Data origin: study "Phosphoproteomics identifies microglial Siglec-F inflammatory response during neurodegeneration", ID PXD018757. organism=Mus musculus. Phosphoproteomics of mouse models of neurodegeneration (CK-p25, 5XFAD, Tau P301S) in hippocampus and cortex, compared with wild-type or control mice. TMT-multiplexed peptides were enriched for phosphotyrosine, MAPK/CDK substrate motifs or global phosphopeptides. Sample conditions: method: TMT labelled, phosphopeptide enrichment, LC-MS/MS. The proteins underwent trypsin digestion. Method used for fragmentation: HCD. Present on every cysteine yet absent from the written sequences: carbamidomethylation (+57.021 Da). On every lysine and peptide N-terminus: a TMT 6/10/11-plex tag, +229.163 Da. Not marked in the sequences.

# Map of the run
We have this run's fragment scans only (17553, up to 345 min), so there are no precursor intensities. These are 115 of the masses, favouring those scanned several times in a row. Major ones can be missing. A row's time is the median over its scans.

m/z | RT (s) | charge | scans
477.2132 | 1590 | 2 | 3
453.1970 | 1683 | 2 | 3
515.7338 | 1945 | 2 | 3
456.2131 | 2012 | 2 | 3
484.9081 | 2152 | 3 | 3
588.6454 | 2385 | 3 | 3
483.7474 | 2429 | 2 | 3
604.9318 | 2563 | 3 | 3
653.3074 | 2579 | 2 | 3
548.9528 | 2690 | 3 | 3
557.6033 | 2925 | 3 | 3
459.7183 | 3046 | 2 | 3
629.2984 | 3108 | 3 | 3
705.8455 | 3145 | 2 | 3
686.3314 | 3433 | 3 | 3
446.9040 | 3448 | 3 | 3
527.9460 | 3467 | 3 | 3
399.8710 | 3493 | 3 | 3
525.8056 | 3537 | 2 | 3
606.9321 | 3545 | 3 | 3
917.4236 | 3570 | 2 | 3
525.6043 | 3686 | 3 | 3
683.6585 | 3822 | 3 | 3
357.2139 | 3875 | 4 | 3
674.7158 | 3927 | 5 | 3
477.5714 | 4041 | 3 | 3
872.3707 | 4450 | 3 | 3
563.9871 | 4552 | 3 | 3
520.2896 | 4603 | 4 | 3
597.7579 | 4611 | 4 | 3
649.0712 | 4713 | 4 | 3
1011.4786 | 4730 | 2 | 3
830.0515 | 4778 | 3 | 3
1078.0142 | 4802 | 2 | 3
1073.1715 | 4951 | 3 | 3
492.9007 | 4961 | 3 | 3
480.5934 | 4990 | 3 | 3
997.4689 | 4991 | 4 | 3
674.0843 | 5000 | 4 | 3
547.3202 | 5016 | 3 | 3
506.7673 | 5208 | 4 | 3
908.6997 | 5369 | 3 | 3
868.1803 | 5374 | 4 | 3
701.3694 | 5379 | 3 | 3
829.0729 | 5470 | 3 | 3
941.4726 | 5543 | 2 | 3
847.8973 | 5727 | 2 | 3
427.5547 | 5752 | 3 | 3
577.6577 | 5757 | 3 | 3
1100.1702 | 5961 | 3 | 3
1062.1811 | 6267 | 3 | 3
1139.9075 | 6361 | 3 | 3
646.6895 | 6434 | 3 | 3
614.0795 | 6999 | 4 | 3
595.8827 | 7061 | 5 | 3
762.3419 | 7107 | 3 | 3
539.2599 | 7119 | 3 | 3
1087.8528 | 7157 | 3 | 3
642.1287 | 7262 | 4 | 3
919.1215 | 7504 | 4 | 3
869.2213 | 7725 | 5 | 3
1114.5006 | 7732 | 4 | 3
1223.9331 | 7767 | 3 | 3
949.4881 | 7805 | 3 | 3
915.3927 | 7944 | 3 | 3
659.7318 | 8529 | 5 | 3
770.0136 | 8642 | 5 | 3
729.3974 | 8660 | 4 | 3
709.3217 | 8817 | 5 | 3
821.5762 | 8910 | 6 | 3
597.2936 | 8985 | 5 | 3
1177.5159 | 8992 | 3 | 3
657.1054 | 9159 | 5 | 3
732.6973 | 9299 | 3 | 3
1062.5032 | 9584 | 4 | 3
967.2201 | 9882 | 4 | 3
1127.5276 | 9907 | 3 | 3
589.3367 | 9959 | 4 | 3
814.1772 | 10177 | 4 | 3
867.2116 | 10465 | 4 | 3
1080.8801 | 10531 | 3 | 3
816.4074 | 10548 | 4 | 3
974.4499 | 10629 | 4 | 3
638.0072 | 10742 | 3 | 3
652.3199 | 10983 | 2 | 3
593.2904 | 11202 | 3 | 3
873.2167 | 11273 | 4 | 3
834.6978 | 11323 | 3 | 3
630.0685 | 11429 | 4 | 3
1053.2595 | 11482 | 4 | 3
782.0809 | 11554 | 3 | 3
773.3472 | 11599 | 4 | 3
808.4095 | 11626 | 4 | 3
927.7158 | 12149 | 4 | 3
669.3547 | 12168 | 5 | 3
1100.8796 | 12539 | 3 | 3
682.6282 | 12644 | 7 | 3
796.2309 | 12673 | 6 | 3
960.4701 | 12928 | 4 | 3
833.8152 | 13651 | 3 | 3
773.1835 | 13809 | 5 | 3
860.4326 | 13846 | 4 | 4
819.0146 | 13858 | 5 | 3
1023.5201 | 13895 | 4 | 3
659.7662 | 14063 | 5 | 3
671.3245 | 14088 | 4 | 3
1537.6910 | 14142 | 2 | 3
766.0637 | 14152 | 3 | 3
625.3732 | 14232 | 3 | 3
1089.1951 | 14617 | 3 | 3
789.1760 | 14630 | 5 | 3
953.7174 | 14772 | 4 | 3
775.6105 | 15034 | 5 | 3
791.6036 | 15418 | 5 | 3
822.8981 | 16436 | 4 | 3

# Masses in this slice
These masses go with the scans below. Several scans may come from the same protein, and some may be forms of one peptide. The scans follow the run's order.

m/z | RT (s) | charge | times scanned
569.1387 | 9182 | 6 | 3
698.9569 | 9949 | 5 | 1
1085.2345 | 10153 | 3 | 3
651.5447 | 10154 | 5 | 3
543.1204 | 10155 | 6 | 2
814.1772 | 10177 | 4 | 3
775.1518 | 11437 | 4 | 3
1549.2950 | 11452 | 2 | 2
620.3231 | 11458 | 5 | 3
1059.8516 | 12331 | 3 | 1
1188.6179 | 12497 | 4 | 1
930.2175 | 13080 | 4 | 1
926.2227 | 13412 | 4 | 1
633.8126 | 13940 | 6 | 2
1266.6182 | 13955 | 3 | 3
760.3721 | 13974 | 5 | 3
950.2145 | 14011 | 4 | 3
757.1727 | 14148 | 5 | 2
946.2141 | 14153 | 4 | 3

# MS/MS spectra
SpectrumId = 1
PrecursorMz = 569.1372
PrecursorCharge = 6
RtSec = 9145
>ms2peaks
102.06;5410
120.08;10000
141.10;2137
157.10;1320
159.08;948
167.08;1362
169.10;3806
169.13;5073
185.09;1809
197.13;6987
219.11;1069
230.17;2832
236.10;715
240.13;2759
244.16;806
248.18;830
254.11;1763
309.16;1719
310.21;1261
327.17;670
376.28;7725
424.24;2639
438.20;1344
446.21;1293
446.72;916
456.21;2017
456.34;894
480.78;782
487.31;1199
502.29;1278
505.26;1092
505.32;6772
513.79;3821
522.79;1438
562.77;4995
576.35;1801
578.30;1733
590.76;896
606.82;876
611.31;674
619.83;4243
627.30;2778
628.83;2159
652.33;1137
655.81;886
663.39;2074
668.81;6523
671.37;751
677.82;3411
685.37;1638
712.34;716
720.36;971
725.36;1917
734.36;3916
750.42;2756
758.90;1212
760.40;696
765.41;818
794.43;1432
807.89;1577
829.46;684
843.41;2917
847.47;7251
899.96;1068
Proposed peptide: RRGSGS[Phospho]VDETLFALPAASEPVIPSSAEK
Estimated probability: 70%
Also possible: RRGS[Phospho]GSVDETLFALPAASEPVIPSSAEK, probability 30%
Fragment matches, taking the likeliest candidate: 120.08 is imm(F), 376.28 is y1, 847.47 is y6, 197.13 is int(PV), 505.32 is y2, 668.81 is b10-H2O++, 102.06 is imm(E), 169.13 is int(PV-CO), 562.77 is b8++, 734.36 is b11++, 513.79 is b8-H3PO4++, 169.10 is int(PA), 677.82 is b10++, 843.41 is b13++, 230.17 is cleaved tag, 627.30 is b9++, 240.13 is int(PAA), 750.42 is y5, 424.24 is y6++, 628.83 is b10-H3PO4++, 141.10 is int(PA-CO), 663.39 is y4, 456.21 is int(PAASE), 725.36 is b11-H2O++, 185.09 is int(PS), 576.35 is y3, 578.30 is b9-H3PO4++, 685.37 is b11-H3PO4++, 807.89 is b12++, 794.43 is b13-H3PO4++, 167.08 is int(PS-H2O), 157.10 is int(PS-CO), 310.21 is int(PVI), 758.90 is b12-H3PO4++, 487.31 is y2-H2O, 505.26 is b7++, 219.11 is int(FA), 899.96 is b14++, 159.08 is int(AS), 446.72 is b6-H2O++, 244.16 is y2-H2O++, 480.78 is y7++, 829.46 is y6-H2O, 327.17 is int(PAAS)

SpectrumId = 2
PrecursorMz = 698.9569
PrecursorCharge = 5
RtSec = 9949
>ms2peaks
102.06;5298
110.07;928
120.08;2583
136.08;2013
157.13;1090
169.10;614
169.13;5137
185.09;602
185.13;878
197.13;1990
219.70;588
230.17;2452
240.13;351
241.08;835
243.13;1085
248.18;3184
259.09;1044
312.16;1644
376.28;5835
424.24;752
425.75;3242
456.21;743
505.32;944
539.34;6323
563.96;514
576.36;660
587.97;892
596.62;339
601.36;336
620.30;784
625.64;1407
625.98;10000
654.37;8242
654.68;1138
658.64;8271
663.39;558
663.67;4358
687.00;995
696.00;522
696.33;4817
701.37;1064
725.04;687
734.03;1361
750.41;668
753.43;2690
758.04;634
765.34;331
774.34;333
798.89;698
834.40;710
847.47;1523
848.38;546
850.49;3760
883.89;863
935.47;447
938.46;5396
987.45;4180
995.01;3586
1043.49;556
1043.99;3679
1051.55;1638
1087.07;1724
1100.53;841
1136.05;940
Proposed peptide: RRGSGS[Phospho]VDET[Phospho]LFALPAASEPVIPSSAEK at M+1
Estimated probability: 40%
Also possible: RRGS[Phospho]GS[Phospho]VDETLFALPAASEPVIPSSAEK at M+1, probability 25%; RRGS[Phospho]GSVDET[Phospho]LFALPAASEPVIPSSAEK at M+1, probability 20%
Fragment matches, taking the likeliest candidate: 376.28 is y1, 102.06 is imm(E), 120.08 is imm(F), 230.17 is cleaved tag, 847.47 is y6, 505.32 is y2, 424.24 is y6++, 834.40 is b13-H3PO4++, 798.89 is b12-H3PO4++, 750.41 is y5, 576.36 is y3, 663.39 is y4, 774.34 is b11++, 765.34 is b11-H2O++

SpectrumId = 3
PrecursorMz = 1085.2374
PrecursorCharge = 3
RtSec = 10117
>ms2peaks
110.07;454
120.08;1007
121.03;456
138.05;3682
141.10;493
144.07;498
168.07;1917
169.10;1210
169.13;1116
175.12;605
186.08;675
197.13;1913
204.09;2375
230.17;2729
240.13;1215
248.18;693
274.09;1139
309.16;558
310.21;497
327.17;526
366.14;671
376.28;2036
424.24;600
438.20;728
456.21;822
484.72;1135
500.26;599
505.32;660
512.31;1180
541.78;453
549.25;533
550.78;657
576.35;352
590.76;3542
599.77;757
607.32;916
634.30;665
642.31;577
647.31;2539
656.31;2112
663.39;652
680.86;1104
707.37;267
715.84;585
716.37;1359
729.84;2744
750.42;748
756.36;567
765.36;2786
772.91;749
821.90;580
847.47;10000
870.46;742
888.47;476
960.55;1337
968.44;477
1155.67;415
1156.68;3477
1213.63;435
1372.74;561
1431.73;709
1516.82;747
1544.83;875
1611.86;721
Proposed peptide: RGS[Phospho]GSVDETLFALPAASEPVIPSSAEK
Estimated probability: 55%
Also possible: RGSGS[Phospho]VDETLFALPAASEPVIPSSAEK, probability 45%
Fragment matches, taking the likeliest candidate: 847.47 is y6, 590.76 is b9-H2O++, 1156.68 is y9, 765.36 is b12++, 729.84 is b11++, 230.17 is cleaved tag, 647.31 is b10-H2O++, 656.31 is b10++, 376.28 is y1, 197.13 is int(PV), 716.37 is b12-H3PO4++, 960.55 is y7, 240.13 is int(PAA), 169.10 is int(PA), 512.31 is b3-H3PO4, 484.72 is b7++, 169.13 is int(PV-CO), 680.86 is b11-H3PO4++, 120.08 is imm(F), 607.32 is b10-H3PO4++, 1544.83 is b13-H3PO4, 456.21 is int(PAASE), 599.77 is b9++, 772.91 is b13-H3PO4++, 750.42 is y5, 870.46 is b7-H3PO4, 1611.86 is y14, 1431.73 is b12-H3PO4, 505.32 is y2, 550.78 is b9-H3PO4++, 663.39 is y4, 424.24 is y6++, 500.26 is b8-H3PO4++, 821.90 is b13++, 756.36 is b12-H2O++, 1372.74 is y11, 549.25 is b8++, 327.17 is int(PAAS), 310.21 is int(PVI), 141.10 is int(PA-CO), 968.44 is b7, 1213.63 is b10-H3PO4, 576.35 is y3

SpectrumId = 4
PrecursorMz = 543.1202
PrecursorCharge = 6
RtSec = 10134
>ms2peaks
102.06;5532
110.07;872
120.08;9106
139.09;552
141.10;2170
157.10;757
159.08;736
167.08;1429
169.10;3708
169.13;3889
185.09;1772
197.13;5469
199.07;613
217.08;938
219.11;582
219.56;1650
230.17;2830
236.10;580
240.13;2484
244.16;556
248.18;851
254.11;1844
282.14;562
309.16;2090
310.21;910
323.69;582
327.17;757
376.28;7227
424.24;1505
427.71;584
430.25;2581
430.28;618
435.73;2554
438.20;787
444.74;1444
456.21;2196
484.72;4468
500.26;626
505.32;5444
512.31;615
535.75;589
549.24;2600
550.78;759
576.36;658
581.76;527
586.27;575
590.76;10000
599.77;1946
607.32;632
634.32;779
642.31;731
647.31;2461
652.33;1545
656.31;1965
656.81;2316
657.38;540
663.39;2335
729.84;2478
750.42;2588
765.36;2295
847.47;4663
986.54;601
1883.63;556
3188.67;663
Proposed peptide: RGSGS[Phospho]VDETLFALPAASEPVIPSSAEK
Estimated probability: 60%
Also possible: RGS[Phospho]GSVDETLFALPAASEPVIPSSAEK, probability 25%
Fragment matches, taking the likeliest candidate: 590.76 is b9-H2O++, 120.08 is imm(F), 376.28 is y1, 102.06 is imm(E), 197.13 is int(PV), 505.32 is y2, 847.47 is y6, 484.72 is b7++, 169.13 is int(PV-CO), 169.10 is int(PA), 230.17 is cleaved tag, 549.24 is b8++, 750.42 is y5, 435.73 is b7-H3PO4++, 240.13 is int(PAA), 729.84 is b11++, 647.31 is b10-H2O++, 663.39 is y4, 656.81 is b10++ M+1, 765.36 is b12++, 456.21 is int(PAASE), 141.10 is int(PA-CO), 656.31 is b10++, 599.77 is b9++, 185.09 is int(PS), 424.24 is y6++, 167.08 is int(PS-H2O), 217.08 is int(SE), 310.21 is int(PVI), 550.78 is b9-H3PO4++, 327.17 is int(PAAS), 157.10 is int(PS-CO), 159.08 is int(AS), 576.36 is y3, 607.32 is b10-H3PO4++, 500.26 is b8-H3PO4++, 512.31 is b3-H2O, 199.07 is int(SE-H2O), 219.11 is int(FA), 244.16 is y2-H2O++

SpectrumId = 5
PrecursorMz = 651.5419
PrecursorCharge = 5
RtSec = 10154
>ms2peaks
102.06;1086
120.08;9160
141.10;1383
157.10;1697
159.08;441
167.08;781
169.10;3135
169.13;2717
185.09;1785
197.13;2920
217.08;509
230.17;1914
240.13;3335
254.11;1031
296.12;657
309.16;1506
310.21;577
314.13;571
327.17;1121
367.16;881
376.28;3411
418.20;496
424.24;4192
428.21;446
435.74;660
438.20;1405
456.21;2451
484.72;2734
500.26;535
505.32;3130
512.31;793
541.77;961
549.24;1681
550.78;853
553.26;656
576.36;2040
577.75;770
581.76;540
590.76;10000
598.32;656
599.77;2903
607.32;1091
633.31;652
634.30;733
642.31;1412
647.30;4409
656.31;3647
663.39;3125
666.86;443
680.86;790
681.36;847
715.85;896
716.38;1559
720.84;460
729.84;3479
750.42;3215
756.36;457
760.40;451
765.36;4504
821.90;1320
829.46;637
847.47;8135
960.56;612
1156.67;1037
Proposed peptide: RGSGS[Phospho]VDETLFALPAASEPVIPSSAEK
Estimated probability: 65%
Also possible: RGS[Phospho]GSVDETLFALPAASEPVIPSSAEK, probability 35%
Fragment matches, taking the likeliest candidate: 590.76 is b9-H2O++, 120.08 is imm(F), 847.47 is y6, 765.36 is b12++, 647.30 is b10-H2O++, 424.24 is y6++, 656.31 is b10++, 729.84 is b11++, 376.28 is y1, 240.13 is int(PAA), 750.42 is y5, 169.10 is int(PA), 505.32 is y2, 663.39 is y4, 197.13 is int(PV), 599.77 is b9++, 484.72 is b7++, 169.13 is int(PV-CO), 456.21 is int(PAASE), 576.36 is y3, 230.17 is cleaved tag, 185.09 is int(PS), 157.10 is int(PS-CO), 549.24 is b8++, 716.38 is b12-H3PO4++, 141.10 is int(PA-CO), 821.90 is b13++, 327.17 is int(PAAS), 607.32 is b10-H3PO4++, 102.06 is imm(E), 1156.67 is y9, 550.78 is b9-H3PO4++, 681.36 is b11-H3PO4++ M+1, 512.31 is b3-H2O, 680.86 is b11-H3PO4++, 167.08 is int(PS-H2O), 435.74 is b7-H3PO4++, 296.12 is int(SEP-H2O), 553.26 is int(PAASEP), 829.46 is y6-H2O, 960.56 is y7, 310.21 is int(PVI), 314.13 is int(SEP), 500.26 is b8-H3PO4++, 217.08 is int(SE), 418.20 is b6-H2O++, 720.84 is b11-H2O++, 756.36 is b12-H2O++, 159.08 is int(AS)

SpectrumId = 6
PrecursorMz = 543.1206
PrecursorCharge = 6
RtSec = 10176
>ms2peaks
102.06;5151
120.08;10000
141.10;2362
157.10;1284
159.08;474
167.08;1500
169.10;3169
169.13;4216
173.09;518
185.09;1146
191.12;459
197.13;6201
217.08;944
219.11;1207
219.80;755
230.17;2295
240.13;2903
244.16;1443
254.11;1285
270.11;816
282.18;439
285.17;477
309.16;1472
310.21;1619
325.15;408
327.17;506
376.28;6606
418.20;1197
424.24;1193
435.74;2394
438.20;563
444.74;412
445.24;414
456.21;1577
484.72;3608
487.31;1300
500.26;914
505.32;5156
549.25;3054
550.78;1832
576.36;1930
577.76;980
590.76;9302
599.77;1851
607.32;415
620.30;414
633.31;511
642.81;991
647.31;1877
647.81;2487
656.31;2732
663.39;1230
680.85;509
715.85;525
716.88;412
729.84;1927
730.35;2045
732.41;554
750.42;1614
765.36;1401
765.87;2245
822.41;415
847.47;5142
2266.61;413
Proposed peptide: RGS[Phospho]GSVDETLFALPAASEPVIPSSAEK
Estimated probability: 80%
Also possible: RGSGS[Phospho]VDETLFALPAASEPVIPSSAEK, probability 20%
Fragment matches, taking the likeliest candidate: 120.08 is imm(F), 590.76 is b9-H2O++, 376.28 is y1, 197.13 is int(PV), 505.32 is y2, 102.06 is imm(E), 847.47 is y6, 169.13 is int(PV-CO), 484.72 is b7++, 169.10 is int(PA), 549.25 is b8++, 240.13 is int(PAA), 656.31 is b10++, 647.81 is b10-H2O++ M+1, 435.74 is b7-H3PO4++, 141.10 is int(PA-CO), 230.17 is cleaved tag, 765.87 is b12++ M+1, 730.35 is b11++ M+1, 576.36 is y3, 729.84 is b11++, 647.31 is b10-H2O++, 599.77 is b9++, 550.78 is b9-H3PO4++, 310.21 is int(PVI), 750.42 is y5, 456.21 is int(PAASE), 167.08 is int(PS-H2O), 244.16 is y2-H2O++, 765.36 is b12++, 487.31 is y2-H2O, 157.10 is int(PS-CO), 663.39 is y4, 219.11 is int(FA), 418.20 is b6-H2O++, 424.24 is y6++, 185.09 is int(PS), 217.08 is int(SE), 500.26 is b8-H3PO4++, 732.41 is y5-H2O, 680.85 is b11-H3PO4++, 327.17 is int(PAAS), 285.17 is b4-H3PO4++, 159.08 is int(AS), 191.12 is int(FA-CO), 282.18 is int(ALP), 607.32 is b10-H3PO4++

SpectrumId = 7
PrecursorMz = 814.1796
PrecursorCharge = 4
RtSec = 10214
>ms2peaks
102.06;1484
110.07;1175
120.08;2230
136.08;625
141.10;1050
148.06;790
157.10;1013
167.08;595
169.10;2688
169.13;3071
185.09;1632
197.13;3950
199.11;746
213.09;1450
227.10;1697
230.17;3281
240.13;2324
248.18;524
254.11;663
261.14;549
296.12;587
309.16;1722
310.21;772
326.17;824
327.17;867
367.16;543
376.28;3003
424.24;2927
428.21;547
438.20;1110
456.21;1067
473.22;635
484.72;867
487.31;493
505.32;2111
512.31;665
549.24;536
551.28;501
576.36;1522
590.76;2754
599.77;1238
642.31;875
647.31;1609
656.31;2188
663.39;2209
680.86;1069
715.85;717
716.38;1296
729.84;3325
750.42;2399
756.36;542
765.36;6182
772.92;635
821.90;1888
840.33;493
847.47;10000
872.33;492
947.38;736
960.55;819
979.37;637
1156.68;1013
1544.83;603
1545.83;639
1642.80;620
Proposed peptide: RGSGS[Phospho]VDETLFALPAASEPVIPSSAEK
Estimated probability: 60%
Also possible: RGS[Phospho]GSVDETLFALPAASEPVIPSSAEK, probability 40%
Fragment matches, taking the likeliest candidate: 847.47 is y6, 765.36 is b12++, 197.13 is int(PV), 729.84 is b11++, 230.17 is cleaved tag, 169.13 is int(PV-CO), 376.28 is y1, 424.24 is y6++, 590.76 is b9-H2O++, 169.10 is int(PA), 750.42 is y5, 240.13 is int(PAA), 120.08 is imm(F), 663.39 is y4, 656.31 is b10++, 505.32 is y2, 821.90 is b13++, 227.10 is int(EP), 185.09 is int(PS), 647.31 is b10-H2O++, 576.36 is y3, 102.06 is imm(E), 716.38 is b12-H3PO4++, 599.77 is b9++, 680.86 is b11-H3PO4++, 456.21 is int(PAASE), 141.10 is int(PA-CO), 1156.68 is y9, 157.10 is int(PS-CO), 327.17 is int(PAAS), 484.72 is b7++, 326.17 is int(EPV), 960.55 is y7, 310.21 is int(PVI), 199.11 is int(EP-CO), 512.31 is b3-H2O, 1545.83 is b13-H3PO4 M+1, 772.92 is b13-H3PO4++, 1642.80 is b13, 1544.83 is b13-H3PO4, 167.08 is int(PS-H2O), 756.36 is b12-H2O++, 549.24 is b8++, 487.31 is y2-H2O

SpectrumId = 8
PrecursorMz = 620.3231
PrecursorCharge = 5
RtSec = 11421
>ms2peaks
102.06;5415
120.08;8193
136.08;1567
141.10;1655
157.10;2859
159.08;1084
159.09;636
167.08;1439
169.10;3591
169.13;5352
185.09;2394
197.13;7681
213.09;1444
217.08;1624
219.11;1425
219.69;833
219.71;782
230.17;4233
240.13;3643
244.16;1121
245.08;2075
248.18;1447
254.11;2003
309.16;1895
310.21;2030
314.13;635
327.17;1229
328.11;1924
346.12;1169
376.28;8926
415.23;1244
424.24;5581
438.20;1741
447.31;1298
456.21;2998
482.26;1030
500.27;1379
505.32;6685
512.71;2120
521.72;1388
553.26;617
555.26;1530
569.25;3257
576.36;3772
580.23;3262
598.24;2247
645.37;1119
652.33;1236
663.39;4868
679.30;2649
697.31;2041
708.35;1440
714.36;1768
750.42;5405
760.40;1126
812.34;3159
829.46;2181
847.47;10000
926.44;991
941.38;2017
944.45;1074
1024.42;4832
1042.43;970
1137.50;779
Proposed peptide: GS[Phospho]GSVDETLFALPAASEPVIPSSAEK
Estimated probability: 85%
Also possible: something unlisted, probability 15%
Fragment matches: 847.47 is y6, 376.28 is y1, 120.08 is imm(F), 197.13 is int(PV), 505.32 is y2, 424.24 is y6++, 102.06 is imm(E), 750.42 is y5, 169.13 is int(PV-CO), 663.39 is y4, 1024.42 is b8-H2O, 230.17 is cleaved tag, 576.36 is y3, 240.13 is int(PAA), 169.10 is int(PA), 580.23 is b4-H2O, 812.34 is b6, 456.21 is int(PAASE), 157.10 is int(PS-CO), 679.30 is b5-H2O, 185.09 is int(PS), 598.24 is b4, 829.46 is y6-H2O, 245.08 is int(DE), 697.31 is b5, 310.21 is int(PVI), 941.38 is b7, 328.11 is int(DET-H2O), 714.36 is b6-H3PO4, 141.10 is int(PA-CO), 217.08 is int(SE), 167.08 is int(PS-H2O), 219.11 is int(FA), 500.27 is b4-H3PO4, 415.23 is y6-H2O++, 327.17 is int(PAAS), 346.12 is int(DET), 244.16 is y2-H2O++, 645.37 is y4-H2O, 159.08 is int(AS), 944.45 is b8-H3PO4, 1042.43 is b8, 1137.50 is b9-H2O, 314.13 is int(SEP), 553.26 is int(PAASEP)

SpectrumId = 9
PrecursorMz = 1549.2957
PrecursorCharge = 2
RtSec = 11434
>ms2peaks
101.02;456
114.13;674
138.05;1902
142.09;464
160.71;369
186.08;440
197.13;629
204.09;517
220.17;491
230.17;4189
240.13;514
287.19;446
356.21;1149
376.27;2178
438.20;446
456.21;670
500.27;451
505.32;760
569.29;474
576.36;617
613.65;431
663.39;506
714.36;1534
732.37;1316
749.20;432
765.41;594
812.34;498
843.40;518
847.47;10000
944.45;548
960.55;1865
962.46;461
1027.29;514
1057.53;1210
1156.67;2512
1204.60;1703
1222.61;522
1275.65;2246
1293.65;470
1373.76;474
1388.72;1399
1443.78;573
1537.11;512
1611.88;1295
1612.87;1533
Same neutral mass as scan 8, in a different charge state and at about the same time. Recurring here: that scan's b6, y1, y2, y3, y4 and y6.
Proposed peptide: GS[Phospho]GSVDETLFALPAASEPVIPSSAEK
Estimated probability: 80%
Also possible: GSGS[Phospho]VDETLFALPAASEPVIPSSAEK, probability 20%
Fragment matches, taking the likeliest candidate: 847.47 is y6, 230.17 is cleaved tag, 1156.67 is y9, 1275.65 is b11-H3PO4, 376.27 is y1, 960.55 is y7, 1204.60 is b10-H3PO4, 714.36 is b6-H3PO4, 1612.87 is y14 M+1, 1388.72 is b12-H3PO4, 1611.88 is y14, 1057.53 is b9-H3PO4, 356.21 is b2-H3PO4, 505.32 is y2, 456.21 is int(PAASE), 197.13 is int(PV), 576.36 is y3, 1443.78 is y12, 944.45 is b8-H3PO4, 843.40 is b7-H3PO4, 240.13 is int(PAA), 663.39 is y4, 812.34 is b6, 500.27 is b4-H3PO4, 287.19 is b1

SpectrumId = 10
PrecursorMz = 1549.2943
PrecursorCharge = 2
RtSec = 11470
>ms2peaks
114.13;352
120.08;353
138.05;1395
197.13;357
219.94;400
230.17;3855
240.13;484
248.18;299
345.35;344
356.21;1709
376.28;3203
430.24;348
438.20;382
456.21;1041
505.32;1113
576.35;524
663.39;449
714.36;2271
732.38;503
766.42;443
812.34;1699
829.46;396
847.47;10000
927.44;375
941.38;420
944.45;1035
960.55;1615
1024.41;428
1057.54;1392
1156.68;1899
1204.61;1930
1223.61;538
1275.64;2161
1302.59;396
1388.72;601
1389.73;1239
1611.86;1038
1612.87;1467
Same neutral mass as scan 8, in a different charge state. The peaks in common include scan 8's b6, b7, y1, y2, y3, y4 and y6.
Proposed peptide: GS[Phospho]GSVDETLFALPAASEPVIPSSAEK
Estimated probability: 95%
Also possible: GSGS[Phospho]VDETLFALPAASEPVIPSSAEK, probability 5%
Fragment matches, taking the likeliest candidate: 847.47 is y6, 230.17 is cleaved tag, 376.28 is y1, 714.36 is b6-H3PO4, 1275.64 is b11-H3PO4, 1204.61 is b10-H3PO4, 1156.68 is y9, 356.21 is b2-H3PO4, 812.34 is b6, 960.55 is y7, 1612.87 is y14 M+1, 1057.54 is b9-H3PO4, 505.32 is y2, 456.21 is int(PAASE), 1611.86 is y14, 944.45 is b8-H3PO4, 1388.72 is b12-H3PO4, 576.35 is y3, 240.13 is int(PAA), 663.39 is y4, 1024.41 is b8-H2O, 941.38 is b7, 1302.59 is b10, 829.46 is y6-H2O, 197.13 is int(PV), 120.08 is imm(F)

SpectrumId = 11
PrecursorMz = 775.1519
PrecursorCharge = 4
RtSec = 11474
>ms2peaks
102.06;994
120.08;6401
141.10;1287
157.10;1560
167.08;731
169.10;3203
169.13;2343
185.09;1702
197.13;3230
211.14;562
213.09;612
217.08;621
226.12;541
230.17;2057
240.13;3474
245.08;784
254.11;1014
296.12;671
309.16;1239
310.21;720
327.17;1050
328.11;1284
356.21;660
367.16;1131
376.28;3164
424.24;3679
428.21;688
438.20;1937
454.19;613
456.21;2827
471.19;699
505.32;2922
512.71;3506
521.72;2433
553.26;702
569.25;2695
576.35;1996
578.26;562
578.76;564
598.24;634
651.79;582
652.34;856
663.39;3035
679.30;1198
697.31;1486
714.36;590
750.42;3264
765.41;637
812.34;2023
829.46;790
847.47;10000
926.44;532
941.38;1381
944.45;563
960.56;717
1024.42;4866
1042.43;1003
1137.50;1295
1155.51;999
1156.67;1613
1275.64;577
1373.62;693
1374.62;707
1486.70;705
Same neutral mass as scan 8, in a different charge state. The peaks in common include scan 8's b8, y1, y2, y3, y4, y5, y6 and y6++.
Proposed peptide: GS[Phospho]GSVDETLFALPAASEPVIPSSAEK
Estimated probability: 98%
Fragment matches: 847.47 is y6, 120.08 is imm(F), 1024.42 is b8-H2O, 424.24 is y6++, 240.13 is int(PAA), 750.42 is y5, 197.13 is int(PV), 169.10 is int(PA), 376.28 is y1, 663.39 is y4, 505.32 is y2, 456.21 is int(PAASE), 169.13 is int(PV-CO), 230.17 is cleaved tag, 812.34 is b6, 576.35 is y3, 185.09 is int(PS), 1156.67 is y9, 157.10 is int(PS-CO), 697.31 is b5, 941.38 is b7, 1137.50 is b9-H2O, 141.10 is int(PA-CO), 679.30 is b5-H2O, 327.17 is int(PAAS), 1042.43 is b8, 1155.51 is b9, 102.06 is imm(E), 829.46 is y6-H2O, 245.08 is int(DE), 167.08 is int(PS-H2O), 310.21 is int(PVI), 960.56 is y7, 1374.62 is b11 M+1, 1486.70 is b12, 553.26 is int(PAASEP), 1373.62 is b11, 356.21 is b2-H3PO4, 598.24 is b4, 217.08 is int(SE), 454.19 is b2, 714.36 is b6-H3PO4, 1275.64 is b11-H3PO4, 944.45 is b8-H3PO4, 211.14 is int(LP)

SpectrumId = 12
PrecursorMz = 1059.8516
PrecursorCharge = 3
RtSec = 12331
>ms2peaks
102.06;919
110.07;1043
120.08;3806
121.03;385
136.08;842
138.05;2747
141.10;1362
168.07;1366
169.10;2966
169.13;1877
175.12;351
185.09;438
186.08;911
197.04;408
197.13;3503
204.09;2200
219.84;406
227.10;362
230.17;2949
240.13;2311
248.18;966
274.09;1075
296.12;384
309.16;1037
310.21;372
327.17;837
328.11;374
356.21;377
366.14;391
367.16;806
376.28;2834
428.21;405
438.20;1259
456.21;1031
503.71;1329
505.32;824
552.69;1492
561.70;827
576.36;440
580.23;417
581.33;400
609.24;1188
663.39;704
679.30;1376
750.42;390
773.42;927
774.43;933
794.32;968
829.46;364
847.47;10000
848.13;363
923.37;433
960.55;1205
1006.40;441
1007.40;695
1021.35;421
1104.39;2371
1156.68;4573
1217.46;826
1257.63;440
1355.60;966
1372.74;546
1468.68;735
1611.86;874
Against scan 8, this peptide measures about 79.95 Da heavier. Recurring here: scan 8's y1, y2, y3, y4, y5 and y6. Moved by the same mass: scan 8's b7 to 1021.35.
Proposed peptide: GS[Phospho]GS[Phospho]VDETLFALPAASEPVIPSSAEK
Estimated probability: 99%
Fragment matches: 847.47 is y6, 1156.68 is y9, 120.08 is imm(F), 197.13 is int(PV), 169.10 is int(PA), 230.17 is cleaved tag, 376.28 is y1, 1104.39 is b8-H2O, 240.13 is int(PAA), 169.13 is int(PV-CO), 679.30 is b5-H3PO4, 141.10 is int(PA-CO), 960.55 is y7, 456.21 is int(PAASE), 794.32 is b6-H3PO4, 1355.60 is b11-H3PO4, 102.06 is imm(E), 1611.86 is y14, 327.17 is int(PAAS), 1217.46 is b9-H2O, 505.32 is y2, 1468.68 is b12-H3PO4, 663.39 is y4, 1372.74 is y11, 576.36 is y3, 185.09 is int(PS), 923.37 is b7-H3PO4, 1021.35 is b7, 580.23 is b4-H3PO4, 581.33 is int(PVIPSS), 750.42 is y5, 356.21 is b2-H3PO4, 310.21 is int(PVI), 829.46 is y6-H2O, 227.10 is int(EP)

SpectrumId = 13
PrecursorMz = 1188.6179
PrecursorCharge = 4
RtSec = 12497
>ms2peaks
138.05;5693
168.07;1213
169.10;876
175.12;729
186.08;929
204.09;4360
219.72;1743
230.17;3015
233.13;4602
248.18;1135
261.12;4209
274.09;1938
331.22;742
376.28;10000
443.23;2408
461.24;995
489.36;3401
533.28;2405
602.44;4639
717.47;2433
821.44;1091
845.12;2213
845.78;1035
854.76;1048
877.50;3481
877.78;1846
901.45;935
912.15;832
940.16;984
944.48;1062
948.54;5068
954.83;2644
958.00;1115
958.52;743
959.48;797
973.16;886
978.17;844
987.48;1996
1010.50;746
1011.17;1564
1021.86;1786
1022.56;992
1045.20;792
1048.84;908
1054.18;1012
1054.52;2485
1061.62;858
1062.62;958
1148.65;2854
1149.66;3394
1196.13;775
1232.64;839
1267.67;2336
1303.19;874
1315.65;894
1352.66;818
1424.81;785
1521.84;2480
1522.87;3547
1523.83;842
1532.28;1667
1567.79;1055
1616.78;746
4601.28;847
Proposed peptide: TSDS[Phospho]KEEIKEPESFNAAAQEAEAPYISIACDLIK
Estimated probability: 80%
Also possible: something unlisted, probability 20%
Fragment matches: 376.28 is y1, 948.54 is y6, 602.44 is y3, 877.50 is y5, 489.36 is y2, 230.17 is cleaved tag, 1148.65 is y8, 1521.84 is y11, 717.47 is y4, 533.28 is b3, 877.78 is b17+++, 958.00 is b10++, 461.24 is int(PYIS), 1062.62 is y7 M+1, 901.45 is b18+++, 1061.62 is y7, 1196.13 is b15-H3PO4++, 331.22 is b1

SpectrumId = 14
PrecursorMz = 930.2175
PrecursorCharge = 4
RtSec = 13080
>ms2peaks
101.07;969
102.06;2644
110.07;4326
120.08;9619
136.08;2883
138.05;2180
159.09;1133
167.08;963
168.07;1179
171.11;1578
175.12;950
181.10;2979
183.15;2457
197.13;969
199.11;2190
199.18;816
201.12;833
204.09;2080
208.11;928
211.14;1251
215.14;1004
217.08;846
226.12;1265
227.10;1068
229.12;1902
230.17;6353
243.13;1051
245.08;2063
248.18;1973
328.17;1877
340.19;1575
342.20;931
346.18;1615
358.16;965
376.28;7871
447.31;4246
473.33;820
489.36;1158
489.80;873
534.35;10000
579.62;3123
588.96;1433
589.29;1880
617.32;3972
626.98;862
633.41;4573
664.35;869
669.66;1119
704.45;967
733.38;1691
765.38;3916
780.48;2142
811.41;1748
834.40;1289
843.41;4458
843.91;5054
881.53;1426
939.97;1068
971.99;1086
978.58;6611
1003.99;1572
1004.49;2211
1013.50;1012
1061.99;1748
Proposed peptide: M[Oxidation]KESETFSDSS[Phospho]PIEIIDEFPTFVSAK
Estimated probability: 75%
Also possible: M[Oxidation]KESETFSDS[Phospho]SPIEIIDEFPTFVSAK, probability 15%; something unlisted, probability 10%
Fragment matches, taking the likeliest candidate: 534.35 is y3, 120.08 is imm(F), 376.28 is y1, 978.58 is y7, 230.17 is cleaved tag, 843.91 is b11-H3PO4++ M+1, 633.41 is y4, 843.41 is b11-H3PO4++, 447.31 is y2, 765.38 is b9++, 181.10 is int(PT-H2O), 102.06 is imm(E), 183.15 is int(PI-CO), 199.11 is int(PT), 780.48 is y5, 245.08 is int(DE), 229.12 is int(ID), 328.17 is int(FPT-H2O), 1061.99 is b14++, 346.18 is int(FPT), 171.11 is int(PT-CO), 340.19 is int(PIE), 881.53 is y6, 211.14 is int(PI), 243.13 is int(IE), 215.14 is int(IE-CO), 358.16 is int(IDE), 342.20 is int(IID), 489.80 is y7++, 664.35 is b7++, 217.08 is int(ES), 201.12 is int(ID-CO)

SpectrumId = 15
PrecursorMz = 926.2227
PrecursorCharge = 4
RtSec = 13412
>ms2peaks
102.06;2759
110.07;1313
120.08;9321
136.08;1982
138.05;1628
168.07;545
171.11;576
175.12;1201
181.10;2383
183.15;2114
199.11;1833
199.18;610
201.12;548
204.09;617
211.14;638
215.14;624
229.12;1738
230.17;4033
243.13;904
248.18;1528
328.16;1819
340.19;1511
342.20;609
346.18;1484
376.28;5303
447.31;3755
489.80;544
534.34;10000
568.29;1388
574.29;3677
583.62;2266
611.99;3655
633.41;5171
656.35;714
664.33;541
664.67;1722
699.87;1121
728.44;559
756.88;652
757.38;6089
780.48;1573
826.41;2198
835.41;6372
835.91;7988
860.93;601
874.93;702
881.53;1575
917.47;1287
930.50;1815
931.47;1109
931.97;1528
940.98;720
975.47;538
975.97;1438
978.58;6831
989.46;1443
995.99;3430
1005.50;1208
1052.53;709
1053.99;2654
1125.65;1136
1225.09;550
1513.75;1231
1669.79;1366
Proposed peptide: MKESETFSDSS[Phospho]PIEIIDEFPTFVSAK
Estimated probability: 80%
Also possible: MKESETFSDS[Phospho]SPIEIIDEFPTFVSAK, probability 15%
Fragment matches, taking the likeliest candidate: 534.34 is y3, 120.08 is imm(F), 835.91 is b11-H3PO4++ M+1, 978.58 is y7, 835.41 is b11-H3PO4++, 757.38 is b9++, 376.28 is y1, 633.41 is y4, 230.17 is cleaved tag, 447.31 is y2, 102.06 is imm(E), 1053.99 is b14++, 181.10 is int(PT-H2O), 183.15 is int(PI-CO), 199.11 is int(PT), 328.16 is int(FPT-H2O), 229.12 is int(ID), 881.53 is y6, 780.48 is y5, 340.19 is int(PIE), 346.18 is int(FPT), 989.46 is b13++, 1513.75 is b9, 1125.65 is y8, 699.87 is b8++, 243.13 is int(IE), 656.35 is b7++, 211.14 is int(PI), 215.14 is int(IE-CO), 342.20 is int(IID), 171.11 is int(PT-CO), 201.12 is int(ID-CO), 489.80 is y7++

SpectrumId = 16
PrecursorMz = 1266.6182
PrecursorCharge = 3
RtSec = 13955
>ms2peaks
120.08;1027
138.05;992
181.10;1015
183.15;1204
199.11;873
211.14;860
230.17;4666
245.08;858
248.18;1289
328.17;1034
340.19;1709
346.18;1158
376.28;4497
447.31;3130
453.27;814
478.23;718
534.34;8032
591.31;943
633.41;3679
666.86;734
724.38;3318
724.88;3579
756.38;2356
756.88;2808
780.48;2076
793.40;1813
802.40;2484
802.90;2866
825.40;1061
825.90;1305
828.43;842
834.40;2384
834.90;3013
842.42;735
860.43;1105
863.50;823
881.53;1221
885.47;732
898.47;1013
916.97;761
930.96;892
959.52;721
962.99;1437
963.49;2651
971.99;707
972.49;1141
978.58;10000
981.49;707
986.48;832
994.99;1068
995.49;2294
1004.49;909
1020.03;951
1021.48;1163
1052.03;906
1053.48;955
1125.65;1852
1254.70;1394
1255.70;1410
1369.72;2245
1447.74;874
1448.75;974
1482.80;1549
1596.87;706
Proposed peptide: M[Oxidation]KESETFS[Phospho]DSS[Phospho]PIEIIDEFPTFVSAK
Estimated probability: 25%
Also possible: M[Oxidation]KES[Phospho]ETFSDSS[Phospho]PIEIIDEFPTFVSAK, probability 25%; M[Oxidation]KESET[Phospho]FSDSS[Phospho]PIEIIDEFPTFVSAK, probability 20%; M[Oxidation]KES[Phospho]ETFSDS[Phospho]SPIEIIDEFPTFVSAK, probability 5%; something unlisted, probability 25%
Fragment matches, taking the likeliest candidate: 978.58 is y7, 534.34 is y3, 230.17 is cleaved tag, 376.28 is y1, 633.41 is y4, 447.31 is y2, 756.88 is b9-H3PO4++ M+1, 756.38 is b9-H3PO4++, 1369.72 is y10, 780.48 is y5, 1125.65 is y8, 340.19 is int(PIE), 1482.80 is y11, 1255.70 is y9 M+1, 1254.70 is y9, 881.53 is y6, 346.18 is int(FPT), 328.17 is int(FPT-H2O), 120.08 is imm(F), 863.50 is b3, 453.27 is int(PIEI), 959.52 is y15-NH3++

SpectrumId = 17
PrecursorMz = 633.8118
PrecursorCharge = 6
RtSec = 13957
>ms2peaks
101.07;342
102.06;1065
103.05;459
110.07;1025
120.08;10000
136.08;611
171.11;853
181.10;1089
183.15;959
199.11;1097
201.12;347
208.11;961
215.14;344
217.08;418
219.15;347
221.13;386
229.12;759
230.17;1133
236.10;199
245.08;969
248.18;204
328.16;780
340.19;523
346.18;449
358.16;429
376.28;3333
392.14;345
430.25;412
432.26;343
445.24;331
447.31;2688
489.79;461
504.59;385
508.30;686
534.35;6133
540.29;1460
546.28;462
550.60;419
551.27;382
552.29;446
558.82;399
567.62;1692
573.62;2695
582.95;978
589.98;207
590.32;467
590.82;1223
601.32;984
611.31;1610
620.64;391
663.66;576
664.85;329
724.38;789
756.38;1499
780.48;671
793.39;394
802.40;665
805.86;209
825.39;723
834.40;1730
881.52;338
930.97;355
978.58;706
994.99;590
Proposed peptide: M[Oxidation]KESETFS[Phospho]DSS[Phospho]PIEIIDEFPTFVSAK
Estimated probability: 60%
Also possible: M[Oxidation]KESETFS[Phospho]DS[Phospho]SPIEIIDEFPTFVSAK, probability 15%; M[Oxidation]KESETFSDS[Phospho]S[Phospho]PIEIIDEFPTFVSAK, probability 10%; something unlisted, probability 15%
Fragment matches, taking the likeliest candidate: 120.08 is imm(F), 534.35 is y3, 376.28 is y1, 447.31 is y2, 756.38 is b9-H3PO4++, 540.29 is b5++, 590.82 is b6++, 230.17 is cleaved tag, 199.11 is int(PT), 181.10 is int(PT-H2O), 102.06 is imm(E), 245.08 is int(DE), 171.11 is int(PT-CO), 328.16 is int(FPT-H2O), 229.12 is int(ID), 978.58 is y7, 780.48 is y5, 340.19 is int(PIE), 489.79 is y7++, 346.18 is int(FPT), 358.16 is int(IDE), 217.08 is int(ES), 201.12 is int(ID-CO), 392.14 is int(DEF), 432.26 is b3++, 881.52 is y6, 445.24 is int(PTFV)

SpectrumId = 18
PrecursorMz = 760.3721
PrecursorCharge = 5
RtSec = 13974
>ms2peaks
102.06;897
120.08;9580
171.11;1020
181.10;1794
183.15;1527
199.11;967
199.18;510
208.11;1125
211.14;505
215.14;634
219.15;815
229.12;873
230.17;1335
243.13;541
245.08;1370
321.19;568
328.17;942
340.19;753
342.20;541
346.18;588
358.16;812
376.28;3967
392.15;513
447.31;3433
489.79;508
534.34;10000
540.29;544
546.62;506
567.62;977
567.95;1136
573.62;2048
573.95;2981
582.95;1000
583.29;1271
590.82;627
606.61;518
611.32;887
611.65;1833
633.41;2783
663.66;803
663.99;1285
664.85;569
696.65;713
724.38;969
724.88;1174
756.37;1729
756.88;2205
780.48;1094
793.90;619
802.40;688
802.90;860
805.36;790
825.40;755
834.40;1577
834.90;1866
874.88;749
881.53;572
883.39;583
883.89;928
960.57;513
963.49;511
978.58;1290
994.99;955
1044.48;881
Proposed peptide: M[Oxidation]KESETFS[Phospho]DSS[Phospho]PIEIIDEFPTFVSAK
Estimated probability: 60%
Also possible: M[Oxidation]KESETFS[Phospho]DS[Phospho]SPIEIIDEFPTFVSAK, probability 15%; M[Oxidation]KESET[Phospho]FSDSS[Phospho]PIEIIDEFPTFVSAK, probability 5%; something unlisted, probability 20%
Fragment matches, taking the likeliest candidate: 534.34 is y3, 120.08 is imm(F), 376.28 is y1, 447.31 is y2, 633.41 is y4, 756.88 is b9-H3PO4++ M+1, 181.10 is int(PT-H2O), 756.37 is b9-H3PO4++, 183.15 is int(PI-CO), 245.08 is int(DE), 230.17 is cleaved tag, 978.58 is y7, 780.48 is y5, 171.11 is int(PT-CO), 199.11 is int(PT), 328.17 is int(FPT-H2O), 883.89 is b11-H3PO4++ M+1, 102.06 is imm(E), 229.12 is int(ID), 358.16 is int(IDE), 805.36 is b9++, 340.19 is int(PIE), 215.14 is int(IE-CO), 590.82 is b6++, 346.18 is int(FPT), 883.39 is b11-H3PO4++, 881.53 is y6, 540.29 is b5++, 243.13 is int(IE), 342.20 is int(IID), 392.15 is int(DEF), 960.57 is y7-H2O, 489.79 is y7++, 211.14 is int(PI)

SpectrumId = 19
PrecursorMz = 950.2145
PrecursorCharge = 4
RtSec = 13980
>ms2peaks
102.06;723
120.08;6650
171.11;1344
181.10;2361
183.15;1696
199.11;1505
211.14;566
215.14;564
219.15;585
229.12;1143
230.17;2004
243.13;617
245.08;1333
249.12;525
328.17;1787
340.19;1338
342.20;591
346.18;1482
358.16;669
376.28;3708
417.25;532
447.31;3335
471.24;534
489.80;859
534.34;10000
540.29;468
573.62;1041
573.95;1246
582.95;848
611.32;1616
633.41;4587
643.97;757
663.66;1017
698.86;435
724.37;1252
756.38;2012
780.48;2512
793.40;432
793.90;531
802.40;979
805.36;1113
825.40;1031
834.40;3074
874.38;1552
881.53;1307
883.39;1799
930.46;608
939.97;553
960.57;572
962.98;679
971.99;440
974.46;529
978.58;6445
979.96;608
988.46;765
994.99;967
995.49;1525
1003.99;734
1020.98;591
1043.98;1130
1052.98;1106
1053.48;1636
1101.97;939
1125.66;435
Proposed peptide: M[Oxidation]KESET[Phospho]FSDSS[Phospho]PIEIIDEFPTFVSAK
Estimated probability: 40%
Also possible: M[Oxidation]KESETFS[Phospho]DSS[Phospho]PIEIIDEFPTFVSAK, probability 35%; M[Oxidation]KESET[Phospho]FSDS[Phospho]SPIEIIDEFPTFVSAK, probability 5%; M[Oxidation]KES[Phospho]ETFSDSS[Phospho]PIEIIDEFPTFVSAK, probability 5%
Fragment matches, taking the likeliest candidate: 534.34 is y3, 120.08 is imm(F), 978.58 is y7, 633.41 is y4, 376.28 is y1, 447.31 is y2, 780.48 is y5, 181.10 is int(PT-H2O), 756.38 is b9-H3PO4++, 230.17 is cleaved tag, 883.39 is b11-H3PO4++, 328.17 is int(FPT-H2O), 183.15 is int(PI-CO), 1053.48 is b14-H3PO4++ M+1, 199.11 is int(PT), 346.18 is int(FPT), 171.11 is int(PT-CO), 340.19 is int(PIE), 245.08 is int(DE), 881.53 is y6, 229.12 is int(ID), 805.36 is b9++, 1052.98 is b14-H3PO4++, 1101.97 is b14++, 489.80 is y7++, 988.46 is b13-H3PO4++, 102.06 is imm(E), 358.16 is int(IDE), 243.13 is int(IE), 342.20 is int(IID), 960.57 is y7-H2O, 211.14 is int(PI), 215.14 is int(IE-CO), 471.24 is int(EIID), 249.12 is int(TF), 540.29 is b5++, 698.86 is b8-H3PO4++, 1125.66 is y8

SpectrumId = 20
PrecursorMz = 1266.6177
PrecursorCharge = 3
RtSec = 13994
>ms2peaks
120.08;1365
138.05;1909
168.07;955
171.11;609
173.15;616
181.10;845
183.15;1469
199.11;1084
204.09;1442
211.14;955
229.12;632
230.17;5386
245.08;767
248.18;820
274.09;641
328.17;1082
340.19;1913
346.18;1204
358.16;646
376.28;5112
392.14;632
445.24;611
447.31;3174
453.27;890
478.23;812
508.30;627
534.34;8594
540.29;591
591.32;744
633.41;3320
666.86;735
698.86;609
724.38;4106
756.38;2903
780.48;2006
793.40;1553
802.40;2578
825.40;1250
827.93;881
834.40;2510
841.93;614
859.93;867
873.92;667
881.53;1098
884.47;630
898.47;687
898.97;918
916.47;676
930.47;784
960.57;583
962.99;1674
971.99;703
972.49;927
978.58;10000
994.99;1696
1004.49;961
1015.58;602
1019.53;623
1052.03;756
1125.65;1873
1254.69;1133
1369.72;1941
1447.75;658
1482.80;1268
Proposed peptide: M[Oxidation]KESETFS[Phospho]DSS[Phospho]PIEIIDEFPTFVSAK
Estimated probability: 45%
Also possible: M[Oxidation]KESET[Phospho]FSDSS[Phospho]PIEIIDEFPTFVSAK, probability 30%; M[Oxidation]KESETFS[Phospho]DS[Phospho]SPIEIIDEFPTFVSAK, probability 10%; M[Oxidation]KESET[Phospho]FSDS[Phospho]SPIEIIDEFPTFVSAK, probability 5%
Fragment matches, taking the likeliest candidate: 978.58 is y7, 534.34 is y3, 230.17 is cleaved tag, 376.28 is y1, 633.41 is y4, 447.31 is y2, 756.38 is b9-H3PO4++, 780.48 is y5, 1369.72 is y10, 340.19 is int(PIE), 1125.65 is y8, 183.15 is int(PI-CO), 120.08 is imm(F), 1482.80 is y11, 346.18 is int(FPT), 1254.69 is y9, 881.53 is y6, 199.11 is int(PT), 328.17 is int(FPT-H2O), 211.14 is int(PI), 453.27 is int(PIEI), 181.10 is int(PT-H2O), 245.08 is int(DE), 358.16 is int(IDE), 229.12 is int(ID), 392.14 is int(DEF), 445.24 is int(PTFV), 698.86 is b8-H3PO4++, 171.11 is int(PT-CO), 1015.58 is b5-CH4SO, 540.29 is b5++, 960.57 is y7-H2O

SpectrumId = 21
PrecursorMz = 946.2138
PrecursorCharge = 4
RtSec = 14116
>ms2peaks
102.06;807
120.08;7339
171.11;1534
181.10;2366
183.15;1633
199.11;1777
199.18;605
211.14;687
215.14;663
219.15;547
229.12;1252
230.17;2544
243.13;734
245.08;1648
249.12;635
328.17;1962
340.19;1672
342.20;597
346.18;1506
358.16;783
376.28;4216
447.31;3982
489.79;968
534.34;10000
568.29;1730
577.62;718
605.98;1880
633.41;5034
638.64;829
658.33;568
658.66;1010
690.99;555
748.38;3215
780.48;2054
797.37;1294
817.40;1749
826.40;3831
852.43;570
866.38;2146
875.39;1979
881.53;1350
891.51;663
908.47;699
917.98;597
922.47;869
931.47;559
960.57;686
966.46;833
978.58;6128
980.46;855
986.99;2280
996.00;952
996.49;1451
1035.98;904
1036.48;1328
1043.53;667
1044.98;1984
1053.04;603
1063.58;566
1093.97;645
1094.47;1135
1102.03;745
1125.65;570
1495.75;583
Proposed peptide: MKESET[Phospho]FSDSS[Phospho]PIEIIDEFPTFVSAK
Estimated probability: 50%
Also possible: MKESETFS[Phospho]DSS[Phospho]PIEIIDEFPTFVSAK, probability 30%; MKESET[Phospho]FSDS[Phospho]SPIEIIDEFPTFVSAK, probability 10%; MKESETFS[Phospho]DS[Phospho]SPIEIIDEFPTFVSAK, probability 5%
Fragment matches, taking the likeliest candidate: 534.34 is y3, 120.08 is imm(F), 978.58 is y7, 633.41 is y4, 376.28 is y1, 447.31 is y2, 748.38 is b9-H3PO4++, 230.17 is cleaved tag, 181.10 is int(PT-H2O), 780.48 is y5, 1044.98 is b14-H3PO4++, 875.39 is b11-H3PO4++, 328.17 is int(FPT-H2O), 199.11 is int(PT), 340.19 is int(PIE), 245.08 is int(DE), 183.15 is int(PI-CO), 171.11 is int(PT-CO), 346.18 is int(FPT), 881.53 is y6, 797.37 is b9++, 229.12 is int(ID), 1094.47 is b14++ M+1, 489.79 is y7++, 980.46 is b13-H3PO4++, 102.06 is imm(E), 358.16 is int(IDE), 243.13 is int(IE), 211.14 is int(PI), 960.57 is y7-H2O, 215.14 is int(IE-CO), 1093.97 is b14++, 249.12 is int(TF), 342.20 is int(IID), 1495.75 is b9-H3PO4, 1125.65 is y8, 1063.58 is b5

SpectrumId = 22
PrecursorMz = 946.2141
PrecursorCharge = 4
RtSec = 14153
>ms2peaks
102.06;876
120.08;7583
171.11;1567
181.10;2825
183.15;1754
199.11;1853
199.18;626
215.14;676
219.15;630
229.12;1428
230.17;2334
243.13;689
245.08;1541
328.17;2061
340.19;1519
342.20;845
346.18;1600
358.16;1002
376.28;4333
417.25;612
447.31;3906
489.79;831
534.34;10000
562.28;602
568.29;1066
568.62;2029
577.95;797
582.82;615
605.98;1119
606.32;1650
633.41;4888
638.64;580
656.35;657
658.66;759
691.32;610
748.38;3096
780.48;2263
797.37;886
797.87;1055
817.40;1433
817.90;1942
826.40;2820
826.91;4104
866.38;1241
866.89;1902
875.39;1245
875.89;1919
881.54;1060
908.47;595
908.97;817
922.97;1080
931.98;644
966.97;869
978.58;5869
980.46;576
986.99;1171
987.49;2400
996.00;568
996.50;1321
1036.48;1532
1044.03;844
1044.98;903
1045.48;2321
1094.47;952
Proposed peptide: MKESETFS[Phospho]DSS[Phospho]PIEIIDEFPTFVSAK
Estimated probability: 75%
Also possible: MKESETFS[Phospho]DS[Phospho]SPIEIIDEFPTFVSAK, probability 15%
Fragment matches, taking the likeliest candidate: 534.34 is y3, 120.08 is imm(F), 978.58 is y7, 633.41 is y4, 376.28 is y1, 447.31 is y2, 748.38 is b9-H3PO4++, 181.10 is int(PT-H2O), 230.17 is cleaved tag, 780.48 is y5, 328.17 is int(FPT-H2O), 875.89 is b11-H3PO4++ M+1, 199.11 is int(PT), 346.18 is int(FPT), 171.11 is int(PT-CO), 245.08 is int(DE), 340.19 is int(PIE), 229.12 is int(ID), 875.39 is b11-H3PO4++, 881.54 is y6, 797.87 is b9++ M+1, 358.16 is int(IDE), 1044.98 is b14-H3PO4++, 797.37 is b9++, 102.06 is imm(E), 342.20 is int(IID), 489.79 is y7++, 243.13 is int(IE), 215.14 is int(IE-CO), 656.35 is b7++, 582.82 is b6++, 980.46 is b13-H3PO4++

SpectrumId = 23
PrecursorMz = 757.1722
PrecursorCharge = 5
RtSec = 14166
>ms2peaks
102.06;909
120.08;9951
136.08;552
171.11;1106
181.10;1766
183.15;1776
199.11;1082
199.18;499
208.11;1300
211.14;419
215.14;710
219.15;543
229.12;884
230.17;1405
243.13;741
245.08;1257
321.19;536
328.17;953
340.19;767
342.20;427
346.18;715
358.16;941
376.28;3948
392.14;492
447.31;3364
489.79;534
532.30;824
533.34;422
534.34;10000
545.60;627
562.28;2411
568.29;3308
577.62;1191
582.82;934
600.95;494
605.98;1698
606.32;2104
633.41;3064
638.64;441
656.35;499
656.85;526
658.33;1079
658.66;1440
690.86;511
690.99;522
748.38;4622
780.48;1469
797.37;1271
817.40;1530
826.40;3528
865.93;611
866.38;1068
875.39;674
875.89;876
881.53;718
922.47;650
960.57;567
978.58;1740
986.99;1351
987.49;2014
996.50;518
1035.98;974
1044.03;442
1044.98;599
Proposed peptide: MKESETFS[Phospho]DSS[Phospho]PIEIIDEFPTFVSAK
Estimated probability: 80%
Also possible: MKESETFS[Phospho]DS[Phospho]SPIEIIDEFPTFVSAK, probability 15%
Fragment matches, taking the likeliest candidate: 534.34 is y3, 120.08 is imm(F), 748.38 is b9-H3PO4++, 376.28 is y1, 447.31 is y2, 633.41 is y4, 183.15 is int(PI-CO), 181.10 is int(PT-H2O), 978.58 is y7, 780.48 is y5, 230.17 is cleaved tag, 797.37 is b9++, 245.08 is int(DE), 171.11 is int(PT-CO), 199.11 is int(PT), 328.17 is int(FPT-H2O), 358.16 is int(IDE), 582.82 is b6++, 102.06 is imm(E), 229.12 is int(ID), 875.89 is b11-H3PO4++ M+1, 532.30 is b5++, 340.19 is int(PIE), 243.13 is int(IE), 881.53 is y6, 346.18 is int(FPT), 215.14 is int(IE-CO), 875.39 is b11-H3PO4++, 1044.98 is b14-H3PO4++, 960.57 is y7-H2O, 489.79 is y7++, 656.85 is b7++ M+1, 690.86 is b8-H3PO4++, 656.35 is b7++, 392.14 is int(DEF), 342.20 is int(IID), 211.14 is int(PI)

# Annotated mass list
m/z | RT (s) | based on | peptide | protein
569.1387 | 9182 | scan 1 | RRGSGS[Phospho]VDETLFALPAASEPVIPSSAEK (site uncertain) | Rtn4
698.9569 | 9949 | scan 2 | RRGSGS[Phospho]VDET[Phospho]LFALPAASEPVIPSSAEK at M+1 (site uncertain) | Rtn4
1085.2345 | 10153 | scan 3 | RGS[Phospho]GSVDETLFALPAASEPVIPSSAEK (site uncertain) | Rtn4
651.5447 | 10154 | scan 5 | RGSGS[Phospho]VDETLFALPAASEPVIPSSAEK (site uncertain) | Rtn4
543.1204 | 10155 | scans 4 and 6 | RGS[Phospho]GSVDETLFALPAASEPVIPSSAEK (site uncertain) | Rtn4
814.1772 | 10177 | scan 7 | RGSGS[Phospho]VDETLFALPAASEPVIPSSAEK (site uncertain) | Rtn4
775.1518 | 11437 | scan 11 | GS[Phospho]GSVDETLFALPAASEPVIPSSAEK | Rtn4
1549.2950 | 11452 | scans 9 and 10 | GS[Phospho]GSVDETLFALPAASEPVIPSSAEK (site uncertain) | Rtn4
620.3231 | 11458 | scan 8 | GS[Phospho]GSVDETLFALPAASEPVIPSSAEK | Rtn4
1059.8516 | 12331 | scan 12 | GS[Phospho]GS[Phospho]VDETLFALPAASEPVIPSSAEK | Rtn4
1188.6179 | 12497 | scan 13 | TSDS[Phospho]KEEIKEPESFNAAAQEAEAPYISIACDLIK (uncertain) | Rtn4, if the peptide is right
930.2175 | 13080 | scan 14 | M[Oxidation]KESETFSDSS[Phospho]PIEIIDEFPTFVSAK (site uncertain) | Rtn4
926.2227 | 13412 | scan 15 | MKESETFSDSS[Phospho]PIEIIDEFPTFVSAK (site uncertain) | Rtn4
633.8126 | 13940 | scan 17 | M[Oxidation]KESETFS[Phospho]DSS[Phospho]PIEIIDEFPTFVSAK (site uncertain) | Rtn4
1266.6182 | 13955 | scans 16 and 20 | M[Oxidation]KESETFS[Phospho]DSS[Phospho]PIEIIDEFPTFVSAK (site uncertain) | Rtn4
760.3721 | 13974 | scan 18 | M[Oxidation]KESETFS[Phospho]DSS[Phospho]PIEIIDEFPTFVSAK (site uncertain) | Rtn4
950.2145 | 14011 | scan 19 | M[Oxidation]KESET[Phospho]FSDSS[Phospho]PIEIIDEFPTFVSAK (site uncertain) | Rtn4
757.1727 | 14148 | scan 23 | MKESETFS[Phospho]DSS[Phospho]PIEIIDEFPTFVSAK (site uncertain) | Rtn4
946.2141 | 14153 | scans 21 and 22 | MKESETFS[Phospho]DSS[Phospho]PIEIIDEFPTFVSAK (site uncertain) | Rtn4

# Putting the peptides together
- Scans 1, 2, 3, 4, 5, 6, 7, 8, 9, 10, 11, 12, 14, 15, 17, 18, 19, 20, 21, 22 and 23: 4 peptides of Reticulon-4 (Rtn4, Q99P72). These scans cover residues 162-189 and 829-854 of its 1162 residues. Scans 13 and 16 may belong here too.